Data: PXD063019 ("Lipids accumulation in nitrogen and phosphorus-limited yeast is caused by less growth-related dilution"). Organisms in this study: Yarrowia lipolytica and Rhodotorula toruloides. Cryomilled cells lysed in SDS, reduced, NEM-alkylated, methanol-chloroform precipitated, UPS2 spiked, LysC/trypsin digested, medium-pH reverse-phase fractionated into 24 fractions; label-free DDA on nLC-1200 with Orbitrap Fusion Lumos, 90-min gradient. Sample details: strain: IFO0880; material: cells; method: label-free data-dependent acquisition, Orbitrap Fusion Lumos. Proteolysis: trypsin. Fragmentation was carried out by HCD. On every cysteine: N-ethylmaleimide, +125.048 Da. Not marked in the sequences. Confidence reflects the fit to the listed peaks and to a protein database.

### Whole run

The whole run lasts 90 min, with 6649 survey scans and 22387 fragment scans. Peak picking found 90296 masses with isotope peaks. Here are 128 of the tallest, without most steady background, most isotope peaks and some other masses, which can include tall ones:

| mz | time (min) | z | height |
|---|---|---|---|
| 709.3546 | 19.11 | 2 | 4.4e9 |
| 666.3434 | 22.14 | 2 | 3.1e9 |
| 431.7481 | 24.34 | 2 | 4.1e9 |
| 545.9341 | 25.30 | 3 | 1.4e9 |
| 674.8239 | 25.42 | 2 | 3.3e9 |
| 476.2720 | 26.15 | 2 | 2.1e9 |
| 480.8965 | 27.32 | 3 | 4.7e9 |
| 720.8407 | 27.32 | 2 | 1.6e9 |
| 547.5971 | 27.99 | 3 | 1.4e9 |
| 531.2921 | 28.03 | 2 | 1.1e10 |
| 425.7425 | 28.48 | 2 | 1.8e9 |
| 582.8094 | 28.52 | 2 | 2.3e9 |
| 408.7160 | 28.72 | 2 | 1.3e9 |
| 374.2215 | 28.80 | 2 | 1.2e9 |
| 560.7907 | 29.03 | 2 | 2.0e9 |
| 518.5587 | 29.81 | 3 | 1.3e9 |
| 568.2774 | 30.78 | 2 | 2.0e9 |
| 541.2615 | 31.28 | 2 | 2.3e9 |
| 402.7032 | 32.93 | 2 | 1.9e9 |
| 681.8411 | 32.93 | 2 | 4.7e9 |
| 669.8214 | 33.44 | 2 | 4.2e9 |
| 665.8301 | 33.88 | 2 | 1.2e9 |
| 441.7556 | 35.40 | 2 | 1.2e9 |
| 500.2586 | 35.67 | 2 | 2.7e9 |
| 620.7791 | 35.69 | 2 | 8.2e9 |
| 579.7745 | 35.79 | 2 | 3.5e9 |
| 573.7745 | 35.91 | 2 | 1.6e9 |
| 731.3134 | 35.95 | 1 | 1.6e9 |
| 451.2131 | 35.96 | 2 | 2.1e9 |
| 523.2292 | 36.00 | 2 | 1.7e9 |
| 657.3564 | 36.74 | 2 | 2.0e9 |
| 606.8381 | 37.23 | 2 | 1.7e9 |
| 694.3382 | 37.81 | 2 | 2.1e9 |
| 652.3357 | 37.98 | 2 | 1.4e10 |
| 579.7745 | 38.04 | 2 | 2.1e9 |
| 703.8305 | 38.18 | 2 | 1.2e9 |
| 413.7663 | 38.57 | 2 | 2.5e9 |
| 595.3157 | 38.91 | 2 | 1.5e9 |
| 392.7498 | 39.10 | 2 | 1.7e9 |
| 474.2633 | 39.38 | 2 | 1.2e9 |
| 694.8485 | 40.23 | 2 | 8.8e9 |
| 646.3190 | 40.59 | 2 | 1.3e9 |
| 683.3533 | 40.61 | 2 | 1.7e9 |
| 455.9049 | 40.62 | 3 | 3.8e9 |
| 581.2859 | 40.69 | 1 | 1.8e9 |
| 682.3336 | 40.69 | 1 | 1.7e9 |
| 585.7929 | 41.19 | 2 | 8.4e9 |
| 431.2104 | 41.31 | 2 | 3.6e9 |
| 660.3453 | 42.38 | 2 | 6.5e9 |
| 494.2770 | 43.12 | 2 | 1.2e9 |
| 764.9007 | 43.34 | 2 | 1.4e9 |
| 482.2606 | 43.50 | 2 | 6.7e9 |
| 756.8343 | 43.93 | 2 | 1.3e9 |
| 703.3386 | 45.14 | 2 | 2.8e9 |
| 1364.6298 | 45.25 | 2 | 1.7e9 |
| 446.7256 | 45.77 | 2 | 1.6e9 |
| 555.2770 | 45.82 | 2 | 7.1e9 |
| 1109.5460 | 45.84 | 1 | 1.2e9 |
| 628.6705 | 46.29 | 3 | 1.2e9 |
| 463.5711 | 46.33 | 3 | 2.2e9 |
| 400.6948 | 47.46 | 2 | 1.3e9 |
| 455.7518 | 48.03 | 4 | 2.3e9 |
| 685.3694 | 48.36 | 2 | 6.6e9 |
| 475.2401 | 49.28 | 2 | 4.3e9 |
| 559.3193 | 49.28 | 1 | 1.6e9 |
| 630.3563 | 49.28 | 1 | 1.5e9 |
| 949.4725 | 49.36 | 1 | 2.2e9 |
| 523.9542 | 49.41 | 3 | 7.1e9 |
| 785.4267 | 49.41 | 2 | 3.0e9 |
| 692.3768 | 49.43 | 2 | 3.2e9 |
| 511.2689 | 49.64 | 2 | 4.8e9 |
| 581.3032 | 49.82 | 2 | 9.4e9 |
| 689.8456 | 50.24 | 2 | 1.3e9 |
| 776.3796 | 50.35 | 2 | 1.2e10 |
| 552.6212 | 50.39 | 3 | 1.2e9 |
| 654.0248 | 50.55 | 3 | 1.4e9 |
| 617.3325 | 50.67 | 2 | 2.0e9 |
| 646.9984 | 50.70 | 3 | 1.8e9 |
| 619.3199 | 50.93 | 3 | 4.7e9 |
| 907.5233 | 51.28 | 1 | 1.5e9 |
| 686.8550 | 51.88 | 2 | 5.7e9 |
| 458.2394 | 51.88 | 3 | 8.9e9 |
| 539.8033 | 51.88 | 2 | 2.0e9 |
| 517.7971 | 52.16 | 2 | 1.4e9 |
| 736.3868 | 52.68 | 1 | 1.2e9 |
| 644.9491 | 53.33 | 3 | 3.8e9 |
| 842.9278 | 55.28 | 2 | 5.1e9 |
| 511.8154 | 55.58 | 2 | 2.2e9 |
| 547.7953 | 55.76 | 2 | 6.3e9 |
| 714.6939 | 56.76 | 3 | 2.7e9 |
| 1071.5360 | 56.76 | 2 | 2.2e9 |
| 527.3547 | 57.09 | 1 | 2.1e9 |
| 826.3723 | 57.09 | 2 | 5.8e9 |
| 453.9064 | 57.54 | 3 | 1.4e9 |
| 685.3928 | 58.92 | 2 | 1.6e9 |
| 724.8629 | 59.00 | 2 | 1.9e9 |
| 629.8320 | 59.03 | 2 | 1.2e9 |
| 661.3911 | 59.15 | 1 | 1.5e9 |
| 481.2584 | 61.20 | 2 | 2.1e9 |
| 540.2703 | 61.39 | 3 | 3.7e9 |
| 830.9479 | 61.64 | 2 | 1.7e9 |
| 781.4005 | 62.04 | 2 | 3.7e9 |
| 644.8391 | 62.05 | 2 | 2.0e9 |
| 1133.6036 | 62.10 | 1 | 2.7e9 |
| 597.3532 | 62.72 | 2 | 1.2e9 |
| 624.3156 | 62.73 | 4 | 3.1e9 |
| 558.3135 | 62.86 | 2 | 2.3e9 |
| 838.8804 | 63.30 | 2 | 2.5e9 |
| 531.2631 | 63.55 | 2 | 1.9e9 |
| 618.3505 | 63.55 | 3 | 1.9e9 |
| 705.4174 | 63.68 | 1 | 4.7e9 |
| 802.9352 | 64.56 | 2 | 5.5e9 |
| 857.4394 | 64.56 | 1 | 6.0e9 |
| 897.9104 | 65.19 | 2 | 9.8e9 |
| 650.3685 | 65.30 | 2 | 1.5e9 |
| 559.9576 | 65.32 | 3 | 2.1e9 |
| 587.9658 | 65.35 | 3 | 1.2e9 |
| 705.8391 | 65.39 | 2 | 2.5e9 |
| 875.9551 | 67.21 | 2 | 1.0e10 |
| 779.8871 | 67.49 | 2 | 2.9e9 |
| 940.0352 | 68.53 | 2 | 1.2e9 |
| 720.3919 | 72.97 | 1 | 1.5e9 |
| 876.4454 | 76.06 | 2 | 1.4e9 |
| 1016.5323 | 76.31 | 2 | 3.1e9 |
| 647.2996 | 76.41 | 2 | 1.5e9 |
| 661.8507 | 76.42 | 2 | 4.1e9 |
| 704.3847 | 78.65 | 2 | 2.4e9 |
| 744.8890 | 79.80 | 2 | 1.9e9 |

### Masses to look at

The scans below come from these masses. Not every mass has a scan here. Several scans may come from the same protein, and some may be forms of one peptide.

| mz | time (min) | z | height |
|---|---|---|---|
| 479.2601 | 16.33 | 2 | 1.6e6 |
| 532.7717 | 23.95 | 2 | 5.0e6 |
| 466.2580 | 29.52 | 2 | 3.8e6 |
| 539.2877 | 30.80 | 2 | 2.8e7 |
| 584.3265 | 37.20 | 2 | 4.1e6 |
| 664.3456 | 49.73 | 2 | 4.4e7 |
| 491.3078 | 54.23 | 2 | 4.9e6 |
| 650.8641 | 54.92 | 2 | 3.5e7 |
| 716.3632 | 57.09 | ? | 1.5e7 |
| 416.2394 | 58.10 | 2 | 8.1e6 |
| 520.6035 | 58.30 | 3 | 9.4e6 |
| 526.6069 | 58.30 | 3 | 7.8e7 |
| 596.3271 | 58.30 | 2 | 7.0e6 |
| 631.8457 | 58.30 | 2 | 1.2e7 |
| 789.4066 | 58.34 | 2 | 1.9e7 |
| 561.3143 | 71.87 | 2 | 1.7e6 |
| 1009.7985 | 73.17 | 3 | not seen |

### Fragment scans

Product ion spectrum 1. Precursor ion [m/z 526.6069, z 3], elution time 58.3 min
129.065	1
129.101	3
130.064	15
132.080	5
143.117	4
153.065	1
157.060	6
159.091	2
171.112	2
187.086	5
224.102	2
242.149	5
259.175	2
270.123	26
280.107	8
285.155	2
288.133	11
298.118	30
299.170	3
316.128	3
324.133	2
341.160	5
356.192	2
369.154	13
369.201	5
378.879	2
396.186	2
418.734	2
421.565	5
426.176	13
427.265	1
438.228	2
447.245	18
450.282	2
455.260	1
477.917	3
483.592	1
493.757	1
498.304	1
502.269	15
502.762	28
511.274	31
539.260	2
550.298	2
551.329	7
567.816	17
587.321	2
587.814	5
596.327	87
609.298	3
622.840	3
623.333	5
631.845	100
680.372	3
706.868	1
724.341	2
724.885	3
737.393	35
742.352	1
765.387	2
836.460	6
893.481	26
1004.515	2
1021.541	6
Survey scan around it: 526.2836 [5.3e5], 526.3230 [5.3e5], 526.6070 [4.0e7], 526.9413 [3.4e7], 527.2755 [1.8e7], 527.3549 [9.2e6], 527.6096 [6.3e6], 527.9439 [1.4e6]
Ions assigned:
- 129.07: AG internal
- 129.10: y1-H2O
- 143.12: GL-CO internal
- 159.09: immonium W
- 171.11: GL internal
- 242.15: LQ internal
- 285.16: QGV internal
- 288.13: a2
- 298.12: b2-H2O
- 299.17: GLQ internal
- 316.13: b2
- 356.19: GLQG internal
- 369.15: b3-H2O
- 369.20: y6^2
- 418.73: y7^2
- 421.57: y12^3
- 426.18: b4-H2O
- 447.25: y8^2
- 450.28: y3
- 483.59: y13^3
- 502.27: y9-H2O^2
- 502.76: y9-NH3^2
- 511.27: y9^2
- 539.26: b5-H2O
- 551.33: y4
- 567.82: y10^2
- 587.32: y11-H2O^2
- 587.81: y11-NH3^2
- 596.33: y11^2
- 622.84: y12-H2O^2
- 623.33: y12-NH3^2
- 631.85: y12^2
- 680.37: y5
- 724.34: b7-H2O
- 724.89: y13^2
- 737.39: y6
- 742.35: b7
- 836.46: y7
- 893.48: y8
- 1004.52: y9-NH3
- 1021.54: y9
Plausible peptides:
#1 EWAGLQGVGETFRK (99%)

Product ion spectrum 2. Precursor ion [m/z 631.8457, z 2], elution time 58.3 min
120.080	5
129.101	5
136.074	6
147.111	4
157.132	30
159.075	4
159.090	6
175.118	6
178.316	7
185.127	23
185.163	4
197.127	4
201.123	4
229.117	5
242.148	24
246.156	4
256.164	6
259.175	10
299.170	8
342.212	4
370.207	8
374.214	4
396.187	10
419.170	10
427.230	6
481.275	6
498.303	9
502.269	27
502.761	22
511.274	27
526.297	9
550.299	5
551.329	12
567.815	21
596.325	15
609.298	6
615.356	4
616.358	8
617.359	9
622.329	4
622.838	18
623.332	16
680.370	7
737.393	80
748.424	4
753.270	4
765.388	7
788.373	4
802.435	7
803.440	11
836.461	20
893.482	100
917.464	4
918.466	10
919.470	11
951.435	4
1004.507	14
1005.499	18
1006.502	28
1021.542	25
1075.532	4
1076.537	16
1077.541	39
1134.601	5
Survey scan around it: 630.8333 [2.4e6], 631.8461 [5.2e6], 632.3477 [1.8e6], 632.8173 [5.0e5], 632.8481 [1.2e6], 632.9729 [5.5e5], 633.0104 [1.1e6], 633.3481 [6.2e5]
Against scan 1, the neutral mass is about 315.12 Da lighter. The two peak together, so the shorter may have broken off the longer in the ion source. Shared peaks include scan 1's y5, y6, y7, y8, y9, y9^2, y10^2 and y11^2. Shifted by that mass: scan 1's b7 to 427.23 (b5 here).
Ions assigned:
- 120.08: immonium F
- 129.10: y1-H2O
- 147.11: y1
- 242.15: b3
- 299.17: GLQ internal
- 342.21: a4
- 370.21: b4
- 427.23: b5
- 498.30: a6
- 502.27: y9-H2O^2
- 502.76: y9-NH3^2
- 511.27: y9^2
- 526.30: b6
- 551.33: y4
- 567.82: y10^2
- 596.33: y11^2
- 622.84: precursor-H2O^2
- 623.33: precursor-NH3^2
- 680.37: y5
- 737.39: y6
- 836.46: y7
- 893.48: y8
- 1004.51: y9-NH3
- 1021.54: y9
Plausible peptides:
#1 AGLQGVGETFRK (99%)

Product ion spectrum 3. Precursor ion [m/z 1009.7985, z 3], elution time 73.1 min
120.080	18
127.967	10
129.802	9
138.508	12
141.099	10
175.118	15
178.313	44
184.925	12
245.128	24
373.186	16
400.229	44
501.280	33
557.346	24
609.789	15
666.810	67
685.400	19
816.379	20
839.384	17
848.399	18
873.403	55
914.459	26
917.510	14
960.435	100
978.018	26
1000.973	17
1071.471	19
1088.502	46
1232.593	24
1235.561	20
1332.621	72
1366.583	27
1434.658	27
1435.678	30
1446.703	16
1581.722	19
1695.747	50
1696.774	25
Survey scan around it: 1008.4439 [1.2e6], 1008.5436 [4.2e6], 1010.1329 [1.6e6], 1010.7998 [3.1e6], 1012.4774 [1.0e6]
Ions assigned:
- 120.08: immonium F
- 175.12: y1
- 245.13: PF internal
- 373.19: PFQ internal
- 400.23: y3
- 501.28: y4
- 557.35: b5
- 666.81: y12^2
- 685.40: b7
- 816.38: y7
- 839.38: b17-H2O^2
- 848.40: b17^2
- 873.40: y8
- 914.46: b10
- 960.44: y9
- 1071.47: y10-NH3
- 1088.50: y10
- 1232.59: b13
- 1235.56: y11
- 1332.62: y12
- 1434.66: b15
- 1581.72: b16
- 1695.75: b17
Plausible peptides:
#1 SRLSLGAGGDGNFSDFNPFQSGGEETPQR (99%)

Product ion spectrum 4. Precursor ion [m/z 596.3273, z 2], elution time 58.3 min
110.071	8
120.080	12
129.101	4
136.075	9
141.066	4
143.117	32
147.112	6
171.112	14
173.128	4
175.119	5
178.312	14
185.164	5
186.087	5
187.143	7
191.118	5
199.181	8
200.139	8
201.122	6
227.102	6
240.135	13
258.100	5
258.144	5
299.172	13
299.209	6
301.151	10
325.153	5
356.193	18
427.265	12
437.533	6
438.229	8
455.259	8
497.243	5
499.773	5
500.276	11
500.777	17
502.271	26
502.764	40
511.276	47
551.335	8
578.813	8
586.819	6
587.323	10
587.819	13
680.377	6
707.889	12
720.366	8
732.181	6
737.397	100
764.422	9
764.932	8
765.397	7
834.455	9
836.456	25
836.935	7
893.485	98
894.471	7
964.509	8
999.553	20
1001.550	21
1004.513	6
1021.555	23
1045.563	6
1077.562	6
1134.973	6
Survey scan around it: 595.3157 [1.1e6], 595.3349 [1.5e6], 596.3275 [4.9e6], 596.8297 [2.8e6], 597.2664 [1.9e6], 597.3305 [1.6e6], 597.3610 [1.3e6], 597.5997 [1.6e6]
Relative to scan 2, this peptide measures about 71.04 Da lighter. The two peak together, so the shorter may have broken off the longer in the ion source. Shared peaks include that scan's y1, y4, y5, y6, y7, y8, y9 and y9^2. Shifted by that mass: scan 2's b3 to 171.11 (b2 here), b4 to 299.17 (b3 here), b5 to 356.19 (b4 here), b6 to 455.26 (b5 here).
Ions assigned:
- 120.08: immonium F
- 129.10: y1-H2O
- 143.12: a2
- 147.11: y1
- 171.11: b2
- 186.09: QG internal
- 299.17: b3
- 356.19: b4
- 427.27: a5
- 438.23: b5-NH3
- 455.26: b5
- 502.27: y9-H2O^2
- 502.76: y9-NH3^2
- 511.28: y9^2
- 551.34: y4
- 587.32: precursor-H2O^2
- 587.82: precursor-NH3^2
- 680.38: y5
- 720.37: y6-NH3
- 737.40: y6
- 836.46: y7
- 893.49: y8
- 1004.51: y9-NH3
- 1021.56: y9
- 1045.56: b10
Plausible peptides:
#1 GLQGVGETFRK (99%)

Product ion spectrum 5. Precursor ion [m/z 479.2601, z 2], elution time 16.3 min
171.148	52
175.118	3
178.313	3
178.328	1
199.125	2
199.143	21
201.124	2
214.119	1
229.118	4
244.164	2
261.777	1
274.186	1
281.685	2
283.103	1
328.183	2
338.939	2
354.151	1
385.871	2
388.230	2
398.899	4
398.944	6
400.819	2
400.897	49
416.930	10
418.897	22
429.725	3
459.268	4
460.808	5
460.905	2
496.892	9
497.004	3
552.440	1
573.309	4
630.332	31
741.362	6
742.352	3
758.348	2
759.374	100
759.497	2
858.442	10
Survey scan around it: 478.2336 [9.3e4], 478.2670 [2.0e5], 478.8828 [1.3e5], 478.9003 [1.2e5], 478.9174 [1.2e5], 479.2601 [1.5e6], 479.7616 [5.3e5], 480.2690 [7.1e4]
Ions assigned:
- 171.15: a2
- 175.12: y1
- 199.14: b2
- 201.12: VE-CO internal
- 214.12: NV internal
- 229.12: VE internal
- 274.19: y2
- 328.18: b3
- 388.23: y3
- 429.73: y8^2
- 459.27: y4
- 573.31: y5
- 630.33: y6
- 741.36: y7-H2O
- 742.35: y7-NH3
- 759.37: y7
- 858.44: y8
Plausible peptides:
#1 VVEGNANVR (99%)

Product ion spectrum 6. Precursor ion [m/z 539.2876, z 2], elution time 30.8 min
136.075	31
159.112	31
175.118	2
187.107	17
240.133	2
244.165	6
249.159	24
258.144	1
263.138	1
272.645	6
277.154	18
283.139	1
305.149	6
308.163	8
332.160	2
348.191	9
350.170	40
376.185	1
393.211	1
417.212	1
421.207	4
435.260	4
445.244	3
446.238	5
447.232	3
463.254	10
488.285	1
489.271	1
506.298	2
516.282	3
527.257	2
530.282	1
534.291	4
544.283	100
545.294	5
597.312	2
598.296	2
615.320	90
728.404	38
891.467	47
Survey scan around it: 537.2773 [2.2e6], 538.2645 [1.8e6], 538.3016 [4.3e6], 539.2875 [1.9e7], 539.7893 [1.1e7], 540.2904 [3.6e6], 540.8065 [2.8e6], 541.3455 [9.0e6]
Ions assigned:
- 136.08: immonium Y
- 159.11: a2
- 175.12: y1
- 187.11: b2
- 249.16: YI-CO internal
- 263.14: VY internal
- 272.65: y5^2
- 277.15: YI internal
- 283.14: PGQ internal
- 308.16: y6^2
- 332.16: b3-H2O
- 348.19: YIA internal
- 350.17: b3
- 435.26: a4
- 445.24: b4-H2O
- 446.24: y8^2
- 447.23: y4
- 463.25: b4
- 506.30: a5
- 516.28: b5-H2O
- 527.26: y5-NH3
- 530.28: precursor-H2O^2
- 534.29: b5
- 544.28: y5
- 597.31: y6-H2O
- 598.30: y6-NH3
- 615.32: y6
- 728.40: y7
- 891.47: y8
Plausible peptides:
#1 SVYIAPGQSR (99%)

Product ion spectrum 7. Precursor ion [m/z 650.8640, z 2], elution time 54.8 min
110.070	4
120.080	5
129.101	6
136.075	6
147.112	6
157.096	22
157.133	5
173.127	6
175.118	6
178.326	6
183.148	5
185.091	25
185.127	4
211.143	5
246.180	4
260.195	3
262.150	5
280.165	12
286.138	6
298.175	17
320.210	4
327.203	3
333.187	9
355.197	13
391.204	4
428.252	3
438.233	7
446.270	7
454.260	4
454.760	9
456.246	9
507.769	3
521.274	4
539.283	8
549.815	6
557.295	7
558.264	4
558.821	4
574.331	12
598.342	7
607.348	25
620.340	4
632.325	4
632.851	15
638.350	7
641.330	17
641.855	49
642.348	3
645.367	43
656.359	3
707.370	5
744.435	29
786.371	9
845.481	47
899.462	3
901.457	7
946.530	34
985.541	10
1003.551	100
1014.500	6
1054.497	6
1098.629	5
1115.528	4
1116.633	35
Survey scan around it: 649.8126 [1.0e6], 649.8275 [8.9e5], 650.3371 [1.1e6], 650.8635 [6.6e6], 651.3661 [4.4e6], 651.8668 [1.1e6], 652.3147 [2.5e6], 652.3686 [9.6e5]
Ions assigned:
- 157.10: a2
- 157.13: IA-CO internal
- 175.12: y1
- 183.15: PL-CO internal
- 185.09: b2
- 185.13: IA internal
- 211.14: PL internal
- 262.15: y2
- 280.17: b3-H2O
- 298.18: b3
- 327.20: a4
- 333.19: y3
- 355.20: b4
- 428.25: a5
- 438.23: b5-H2O
- 446.27: y4
- 456.25: b5
- 539.28: b6-H2O
- 549.82: y11-H2O^2
- 557.30: b6
- 558.82: y11^2
- 574.33: y5
- 598.34: y12-H2O^2
- 607.35: y12^2
- 638.35: b7-H2O
- 641.86: precursor-H2O^2
- 642.35: precursor-NH3^2
- 645.37: y6
- 656.36: b7
- 744.44: y7
- 845.48: y8
- 946.53: y9
- 985.54: y10-H2O
- 1003.55: y10
- 1098.63: y11-H2O
- 1116.63: y11
Plausible peptides:
#1 SPLGTTVAQIASR (99%)

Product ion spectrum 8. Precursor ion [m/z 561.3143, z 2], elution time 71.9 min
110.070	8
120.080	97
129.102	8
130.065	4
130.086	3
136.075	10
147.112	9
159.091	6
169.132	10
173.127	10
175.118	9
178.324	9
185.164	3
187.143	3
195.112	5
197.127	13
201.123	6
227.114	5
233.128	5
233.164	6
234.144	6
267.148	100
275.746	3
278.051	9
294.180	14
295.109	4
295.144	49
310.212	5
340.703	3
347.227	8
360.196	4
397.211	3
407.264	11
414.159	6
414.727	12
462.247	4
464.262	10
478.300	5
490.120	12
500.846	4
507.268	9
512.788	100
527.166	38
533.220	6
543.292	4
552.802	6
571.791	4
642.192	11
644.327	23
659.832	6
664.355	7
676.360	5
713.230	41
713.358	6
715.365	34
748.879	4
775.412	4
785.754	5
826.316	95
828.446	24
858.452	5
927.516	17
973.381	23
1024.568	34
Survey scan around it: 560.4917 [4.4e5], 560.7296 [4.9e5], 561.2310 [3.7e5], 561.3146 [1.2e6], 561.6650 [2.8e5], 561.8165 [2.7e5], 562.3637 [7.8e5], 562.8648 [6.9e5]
Ions assigned: no ion series assigned
Plausible peptides: not identified

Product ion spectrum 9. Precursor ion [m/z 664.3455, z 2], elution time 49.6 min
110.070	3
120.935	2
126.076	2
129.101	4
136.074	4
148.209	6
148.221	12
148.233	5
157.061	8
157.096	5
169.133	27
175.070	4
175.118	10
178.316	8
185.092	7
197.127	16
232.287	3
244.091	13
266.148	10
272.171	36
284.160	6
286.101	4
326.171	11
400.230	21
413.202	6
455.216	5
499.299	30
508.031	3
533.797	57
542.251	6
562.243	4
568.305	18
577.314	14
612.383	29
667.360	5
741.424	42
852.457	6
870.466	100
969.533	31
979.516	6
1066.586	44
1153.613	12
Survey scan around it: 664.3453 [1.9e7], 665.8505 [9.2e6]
Ions assigned:
- 157.06: b2-H2O
- 157.10: SP-CO internal
- 169.13: PV-CO internal
- 175.07: b2
- 175.12: y1
- 185.09: SP internal
- 197.13: PV internal
- 244.09: b3-H2O
- 266.15: SPV-H2O internal
- 272.17: y2
- 284.16: SPV internal
- 326.17: PVE internal
- 400.23: y3
- 413.20: SPVE internal
- 455.22: PVEE internal
- 499.30: y4
- 533.80: y9^2
- 568.31: y10-H2O^2
- 577.31: y10^2
- 612.38: y5
- 741.42: y6
- 852.46: y7-H2O
- 870.47: y7
- 969.53: y8
- 1066.59: y9
- 1153.61: y10
Plausible peptides:
#1 SSSPVEEIVQPR (99%)

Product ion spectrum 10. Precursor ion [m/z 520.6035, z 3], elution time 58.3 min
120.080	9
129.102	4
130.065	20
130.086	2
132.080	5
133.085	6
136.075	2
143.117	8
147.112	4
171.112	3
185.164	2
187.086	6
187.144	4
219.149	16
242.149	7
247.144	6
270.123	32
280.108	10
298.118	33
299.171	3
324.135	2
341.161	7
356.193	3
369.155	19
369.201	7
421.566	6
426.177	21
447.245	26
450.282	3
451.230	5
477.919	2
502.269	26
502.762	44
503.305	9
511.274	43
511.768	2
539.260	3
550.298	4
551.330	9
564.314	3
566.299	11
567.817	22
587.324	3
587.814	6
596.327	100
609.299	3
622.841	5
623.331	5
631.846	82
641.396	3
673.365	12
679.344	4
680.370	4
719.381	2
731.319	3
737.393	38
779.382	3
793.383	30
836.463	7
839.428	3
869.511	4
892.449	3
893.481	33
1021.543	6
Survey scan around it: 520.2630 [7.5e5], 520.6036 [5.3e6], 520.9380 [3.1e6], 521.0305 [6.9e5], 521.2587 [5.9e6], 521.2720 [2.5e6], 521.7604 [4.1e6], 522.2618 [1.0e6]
Compared with scan 1, this peptide measures about 18.01 Da lighter. Recurring here: scan 1's y8, y8^2, y9, y9^2, y10^2, y11^2, y12^2 and y12^3. Moved by the same mass: scan 1's b2 to 298.12.
Ions assigned:
- 120.08: immonium F
- 129.10: y1-H2O
- 130.09: y1-NH3
- 143.12: GL-CO internal
- 147.11: y1
- 171.11: GL internal
- 242.15: LQ internal
- 270.12: a2
- 280.11: b2-H2O
- 298.12: b2
- 299.17: GLQ internal
- 341.16: a3
- 356.19: GLQG internal
- 369.16: b3
- 369.20: y6^2
- 421.57: y12^3
- 426.18: b4
- 447.25: y8^2
- 450.28: y3
- 502.27: y9-H2O^2
- 502.76: y9-NH3^2
- 511.27: y9^2
- 539.26: b5
- 551.33: y4
- 567.82: y10^2
- 587.32: y11-H2O^2
- 587.81: y11-NH3^2
- 596.33: y11^2
- 622.84: y12-H2O^2
- 623.33: y12-NH3^2
- 631.85: y12^2
- 680.37: y5
- 719.38: y6-H2O
- 737.39: y6
- 836.46: y7
- 893.48: y8
- 1021.54: y9
Plausible peptides:
#1 [Glu->pyro-Glu]-EWAGLQGVGETFRK (75%)
#2 something else (25%)

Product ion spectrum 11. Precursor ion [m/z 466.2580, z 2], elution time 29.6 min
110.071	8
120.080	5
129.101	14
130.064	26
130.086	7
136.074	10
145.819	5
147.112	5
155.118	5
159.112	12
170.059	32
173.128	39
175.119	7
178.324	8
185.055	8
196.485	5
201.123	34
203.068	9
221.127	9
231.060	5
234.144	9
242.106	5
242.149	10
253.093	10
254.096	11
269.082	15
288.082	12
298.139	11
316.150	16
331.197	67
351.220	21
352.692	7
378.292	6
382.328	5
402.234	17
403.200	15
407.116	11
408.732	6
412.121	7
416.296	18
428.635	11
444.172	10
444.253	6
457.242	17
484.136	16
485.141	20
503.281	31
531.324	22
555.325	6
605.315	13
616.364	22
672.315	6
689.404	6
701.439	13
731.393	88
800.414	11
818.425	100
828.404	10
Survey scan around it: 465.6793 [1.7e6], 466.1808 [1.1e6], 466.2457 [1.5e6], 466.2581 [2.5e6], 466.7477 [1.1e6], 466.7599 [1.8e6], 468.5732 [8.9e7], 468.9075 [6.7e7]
Ions assigned:
- 129.10: y1-H2O
- 130.09: y1-NH3
- 147.11: y1
- 173.13: a2
- 185.06: SD-H2O internal
- 201.12: b2
- 203.07: SD internal
- 234.14: y2
- 298.14: b3-H2O
- 316.15: b3
- 331.20: y3
- 402.23: y4
- 503.28: y5
- 616.36: y6
- 731.39: y7
- 800.41: y8-H2O
- 818.43: y8
Plausible peptides:
#1 LSDLTAPSK (99%)

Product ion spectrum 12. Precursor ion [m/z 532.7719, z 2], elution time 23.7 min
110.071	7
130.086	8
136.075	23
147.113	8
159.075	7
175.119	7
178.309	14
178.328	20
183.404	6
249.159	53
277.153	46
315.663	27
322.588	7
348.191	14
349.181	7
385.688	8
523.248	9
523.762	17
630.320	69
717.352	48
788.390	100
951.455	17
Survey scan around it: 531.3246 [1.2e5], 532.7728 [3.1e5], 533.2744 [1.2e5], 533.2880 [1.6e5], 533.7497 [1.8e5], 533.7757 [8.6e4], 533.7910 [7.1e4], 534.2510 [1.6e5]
Ions assigned:
- 136.08: immonium Y
- 159.08: AS internal
- 175.12: y1
- 249.16: a2
- 277.15: b2
- 315.66: y6^2
- 348.19: b3
- 349.18: y3
- 385.69: y8-H2O^2
- 523.76: precursor-H2O^2
- 630.32: y6
- 717.35: y7
- 788.39: y8
- 951.46: y9
Plausible peptides:
#1 IYASPPSSSR (99%)

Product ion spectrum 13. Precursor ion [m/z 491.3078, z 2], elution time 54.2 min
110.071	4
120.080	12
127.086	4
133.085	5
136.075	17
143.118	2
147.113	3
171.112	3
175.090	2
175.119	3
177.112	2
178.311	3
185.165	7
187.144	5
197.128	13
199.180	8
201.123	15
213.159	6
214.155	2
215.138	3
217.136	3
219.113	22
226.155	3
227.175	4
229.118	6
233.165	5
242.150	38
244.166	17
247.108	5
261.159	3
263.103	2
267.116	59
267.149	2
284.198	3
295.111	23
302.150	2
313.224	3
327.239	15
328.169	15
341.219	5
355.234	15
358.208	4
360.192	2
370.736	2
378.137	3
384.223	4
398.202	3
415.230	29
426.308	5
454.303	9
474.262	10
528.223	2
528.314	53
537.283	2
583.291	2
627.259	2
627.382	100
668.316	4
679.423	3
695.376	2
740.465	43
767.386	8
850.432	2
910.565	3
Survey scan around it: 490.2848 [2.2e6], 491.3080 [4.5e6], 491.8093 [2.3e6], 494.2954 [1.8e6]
Ions assigned:
- 143.12: GL-CO internal
- 147.11: y1
- 171.11: GL internal
- 185.17: IV-CO internal
- 199.18: LI-CO internal
- 213.16: IV internal
- 214.16: a3
- 226.16: y2-H2O
- 227.18: LI internal
- 242.15: b3
- 244.17: y2
- 284.20: GLI internal
- 327.24: a4
- 355.23: b4
- 358.21: y3
- 370.74: y7^2
- 384.22: VIGN internal
- 398.20: y4-NH3
- 415.23: y4
- 426.31: a5
- 454.30: b5
- 528.31: y5
- 627.38: y6
- 740.47: y7
- 910.57: y9
Plausible peptides:
#1 AGLIVIGNPK (99%)

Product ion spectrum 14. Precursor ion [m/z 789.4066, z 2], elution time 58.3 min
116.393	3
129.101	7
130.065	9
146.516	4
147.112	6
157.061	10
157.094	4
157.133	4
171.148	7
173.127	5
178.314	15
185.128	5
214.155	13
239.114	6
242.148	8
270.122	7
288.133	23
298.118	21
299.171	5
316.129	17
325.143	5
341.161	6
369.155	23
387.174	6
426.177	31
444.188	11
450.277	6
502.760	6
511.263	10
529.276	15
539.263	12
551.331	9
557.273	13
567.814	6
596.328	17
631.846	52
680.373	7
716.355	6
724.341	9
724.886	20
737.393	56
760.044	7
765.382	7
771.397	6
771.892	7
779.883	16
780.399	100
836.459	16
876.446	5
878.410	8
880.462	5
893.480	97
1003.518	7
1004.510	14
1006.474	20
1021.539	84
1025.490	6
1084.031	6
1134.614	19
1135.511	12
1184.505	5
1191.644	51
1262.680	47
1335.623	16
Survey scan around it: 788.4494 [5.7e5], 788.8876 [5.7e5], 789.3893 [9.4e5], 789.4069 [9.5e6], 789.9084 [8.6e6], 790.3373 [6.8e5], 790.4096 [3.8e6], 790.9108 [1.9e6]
The same neutral mass as scan 1, at another charge and at about the same time. Recurring here: scan 1's y6, y7, y8, y9, y10^2, y11^2, y12^2 and y13^2.
Ions assigned:
- 129.10: y1-H2O
- 147.11: y1
- 214.16: LQ-CO internal
- 242.15: LQ internal
- 288.13: a2
- 298.12: b2-H2O
- 299.17: GLQ internal
- 316.13: b2
- 369.16: b3-H2O
- 426.18: b4-H2O
- 444.19: b4
- 450.28: y3
- 502.76: y9-NH3^2
- 529.28: a5
- 539.26: b5-H2O
- 551.33: y4
- 557.27: b5
- 567.81: y10^2
- 596.33: y11^2
- 631.85: y12^2
- 680.37: y5
- 716.36: b13^2
- 724.34: b7-H2O
- 724.89: y13^2
- 737.39: y6
- 780.40: precursor-H2O^2
- 836.46: y7
- 876.45: y8-NH3
- 893.48: y8
- 1003.52: y9-H2O
- 1004.51: y9-NH3
- 1021.54: y9
- 1134.61: y10
- 1191.64: y11
- 1262.68: y12
Plausible peptides:
#1 EWAGLQGVGETFRK (99%)

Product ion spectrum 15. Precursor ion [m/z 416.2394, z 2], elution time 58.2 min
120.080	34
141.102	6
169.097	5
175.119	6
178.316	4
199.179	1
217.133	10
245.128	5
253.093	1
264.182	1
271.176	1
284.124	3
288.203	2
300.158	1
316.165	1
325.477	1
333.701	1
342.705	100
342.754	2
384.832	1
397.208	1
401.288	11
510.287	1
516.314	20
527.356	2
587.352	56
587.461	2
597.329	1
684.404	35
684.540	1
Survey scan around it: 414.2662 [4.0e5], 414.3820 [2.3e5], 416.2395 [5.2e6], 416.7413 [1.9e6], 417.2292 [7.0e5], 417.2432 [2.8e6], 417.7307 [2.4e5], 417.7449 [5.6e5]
Ions assigned:
- 120.08: immonium F
- 141.10: PA-CO internal
- 169.10: PA internal
- 175.12: y1
- 217.13: a2
- 245.13: b2
- 271.18: y2-NH3
- 284.12: PAD internal
- 288.20: y2
- 300.16: ADL internal
- 316.17: b3
- 333.70: y6-H2O^2
- 342.71: y6^2
- 397.21: PADL internal
- 401.29: y3
- 516.31: y4
- 587.35: y5
- 684.40: y6
Plausible peptides:
#1 FPADLLR (99%)

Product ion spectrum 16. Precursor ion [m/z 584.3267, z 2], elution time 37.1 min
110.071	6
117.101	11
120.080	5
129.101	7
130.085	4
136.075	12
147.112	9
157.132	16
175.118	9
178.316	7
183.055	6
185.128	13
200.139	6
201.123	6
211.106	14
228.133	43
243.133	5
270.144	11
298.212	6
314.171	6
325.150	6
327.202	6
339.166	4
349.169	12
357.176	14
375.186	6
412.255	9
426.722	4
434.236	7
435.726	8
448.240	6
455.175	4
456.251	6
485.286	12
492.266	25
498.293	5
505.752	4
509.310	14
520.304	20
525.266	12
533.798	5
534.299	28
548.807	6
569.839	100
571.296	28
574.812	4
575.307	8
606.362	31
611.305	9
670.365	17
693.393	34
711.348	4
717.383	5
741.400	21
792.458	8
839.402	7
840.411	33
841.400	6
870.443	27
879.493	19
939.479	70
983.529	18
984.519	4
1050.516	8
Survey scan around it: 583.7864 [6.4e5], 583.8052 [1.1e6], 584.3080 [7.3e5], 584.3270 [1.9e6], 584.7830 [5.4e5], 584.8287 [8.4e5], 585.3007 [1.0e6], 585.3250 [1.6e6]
Ions assigned:
- 110.07: immonium H
- 157.13: a2
- 175.12: y1
- 185.13: b2
- 298.21: b3
- 314.17: LEA internal
- 426.72: y8-H2O^2
- 434.24: y4
- 435.73: y8^2
- 492.27: y9^2
- 498.29: b5
- 548.81: y10^2
- 571.30: y5
- 670.37: y6
- 741.40: y7
- 870.44: y8
- 983.53: y9
Plausible peptides:
#1 ALLEAVHSATR (99%)

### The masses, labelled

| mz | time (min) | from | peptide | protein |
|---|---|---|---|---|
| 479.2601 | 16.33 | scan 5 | VVEGNANVR | Man1-Src1p-C-terminal domain-domain containing protein (A0A0K3CDL7) |
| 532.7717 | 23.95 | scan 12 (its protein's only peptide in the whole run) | IYASPPSSSR | Putative ubiquitin-protein ligase (A0A0K3C9C9) (rests on one peptide) |
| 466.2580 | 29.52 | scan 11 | LSDLTAPSK | Man1-Src1p-C-terminal domain-domain containing protein (A0A0K3CDL7) |
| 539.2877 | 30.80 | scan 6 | SVYIAPGQSR | RNA helicase (A0A0K3CLZ7) |
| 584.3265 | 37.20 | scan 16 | ALLEAVHSATR | Very-long-chain (3R)-3-hydroxyacyl-CoA dehydratase (A0A061BH58) |
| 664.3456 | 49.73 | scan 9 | SSSPVEEIVQPR | Man1-Src1p-C-terminal domain-domain containing protein (A0A0K3CDL7) |
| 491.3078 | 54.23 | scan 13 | AGLIVIGNPK | RNA helicase (A0A0K3CLZ7) |
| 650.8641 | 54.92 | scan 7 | SPLGTTVAQIASR | Very-long-chain (3R)-3-hydroxyacyl-CoA dehydratase (A0A061BH58) |
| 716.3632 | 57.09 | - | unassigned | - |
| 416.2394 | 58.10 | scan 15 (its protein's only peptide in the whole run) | FPADLLR | Uncharacterized conserved protein (DUF2305)-domain containing protein (A0A2T0ABD0) (rests on one peptide) |
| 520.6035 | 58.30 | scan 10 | [Glu->pyro-Glu]-EWAGLQGVGETFRK (uncertain) | Very-long-chain (3R)-3-hydroxyacyl-CoA dehydratase (A0A061BH58), if the peptide is right |
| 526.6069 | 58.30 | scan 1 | EWAGLQGVGETFRK | Very-long-chain (3R)-3-hydroxyacyl-CoA dehydratase (A0A061BH58) |
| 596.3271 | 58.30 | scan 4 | GLQGVGETFRK | Very-long-chain (3R)-3-hydroxyacyl-CoA dehydratase (A0A061BH58) |
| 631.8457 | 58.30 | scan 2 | AGLQGVGETFRK | Very-long-chain (3R)-3-hydroxyacyl-CoA dehydratase (A0A061BH58) |
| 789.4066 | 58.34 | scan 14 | EWAGLQGVGETFRK | Very-long-chain (3R)-3-hydroxyacyl-CoA dehydratase (A0A061BH58) |
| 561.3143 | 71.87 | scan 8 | unassigned | - |
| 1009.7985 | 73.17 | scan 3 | SRLSLGAGGDGNFSDFNPFQSGGEETPQR | Man1-Src1p-C-terminal domain-domain containing protein (A0A0K3CDL7) |

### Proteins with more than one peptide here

- Scans 1, 2, 4, 7, 14 and 16: 5 peptides of Very-long-chain (3R)-3-hydroxyacyl-CoA dehydratase (RHTO0S_19e02498g, A0A061BH58). These scans cover residues 63-76, 96-106 and 110-122 of its 292 residues. Scan 10 may belong here too.
- Scans 3, 5, 9 and 11: 4 peptides of Man1-Src1p-C-terminal domain-domain containing protein (FGENESH: predicted gene_7.45, A0A0K3CDL7). These scans cover residues 234-242, 245-273, 434-445 and 809-817 of its 875 residues.
- Scans 6 and 13: 2 peptides of RNA helicase (FGENESH: predicted gene_14.90, A0A0K3CLZ7). These scans cover residues 165-174 and 872-881 of its 942 residues.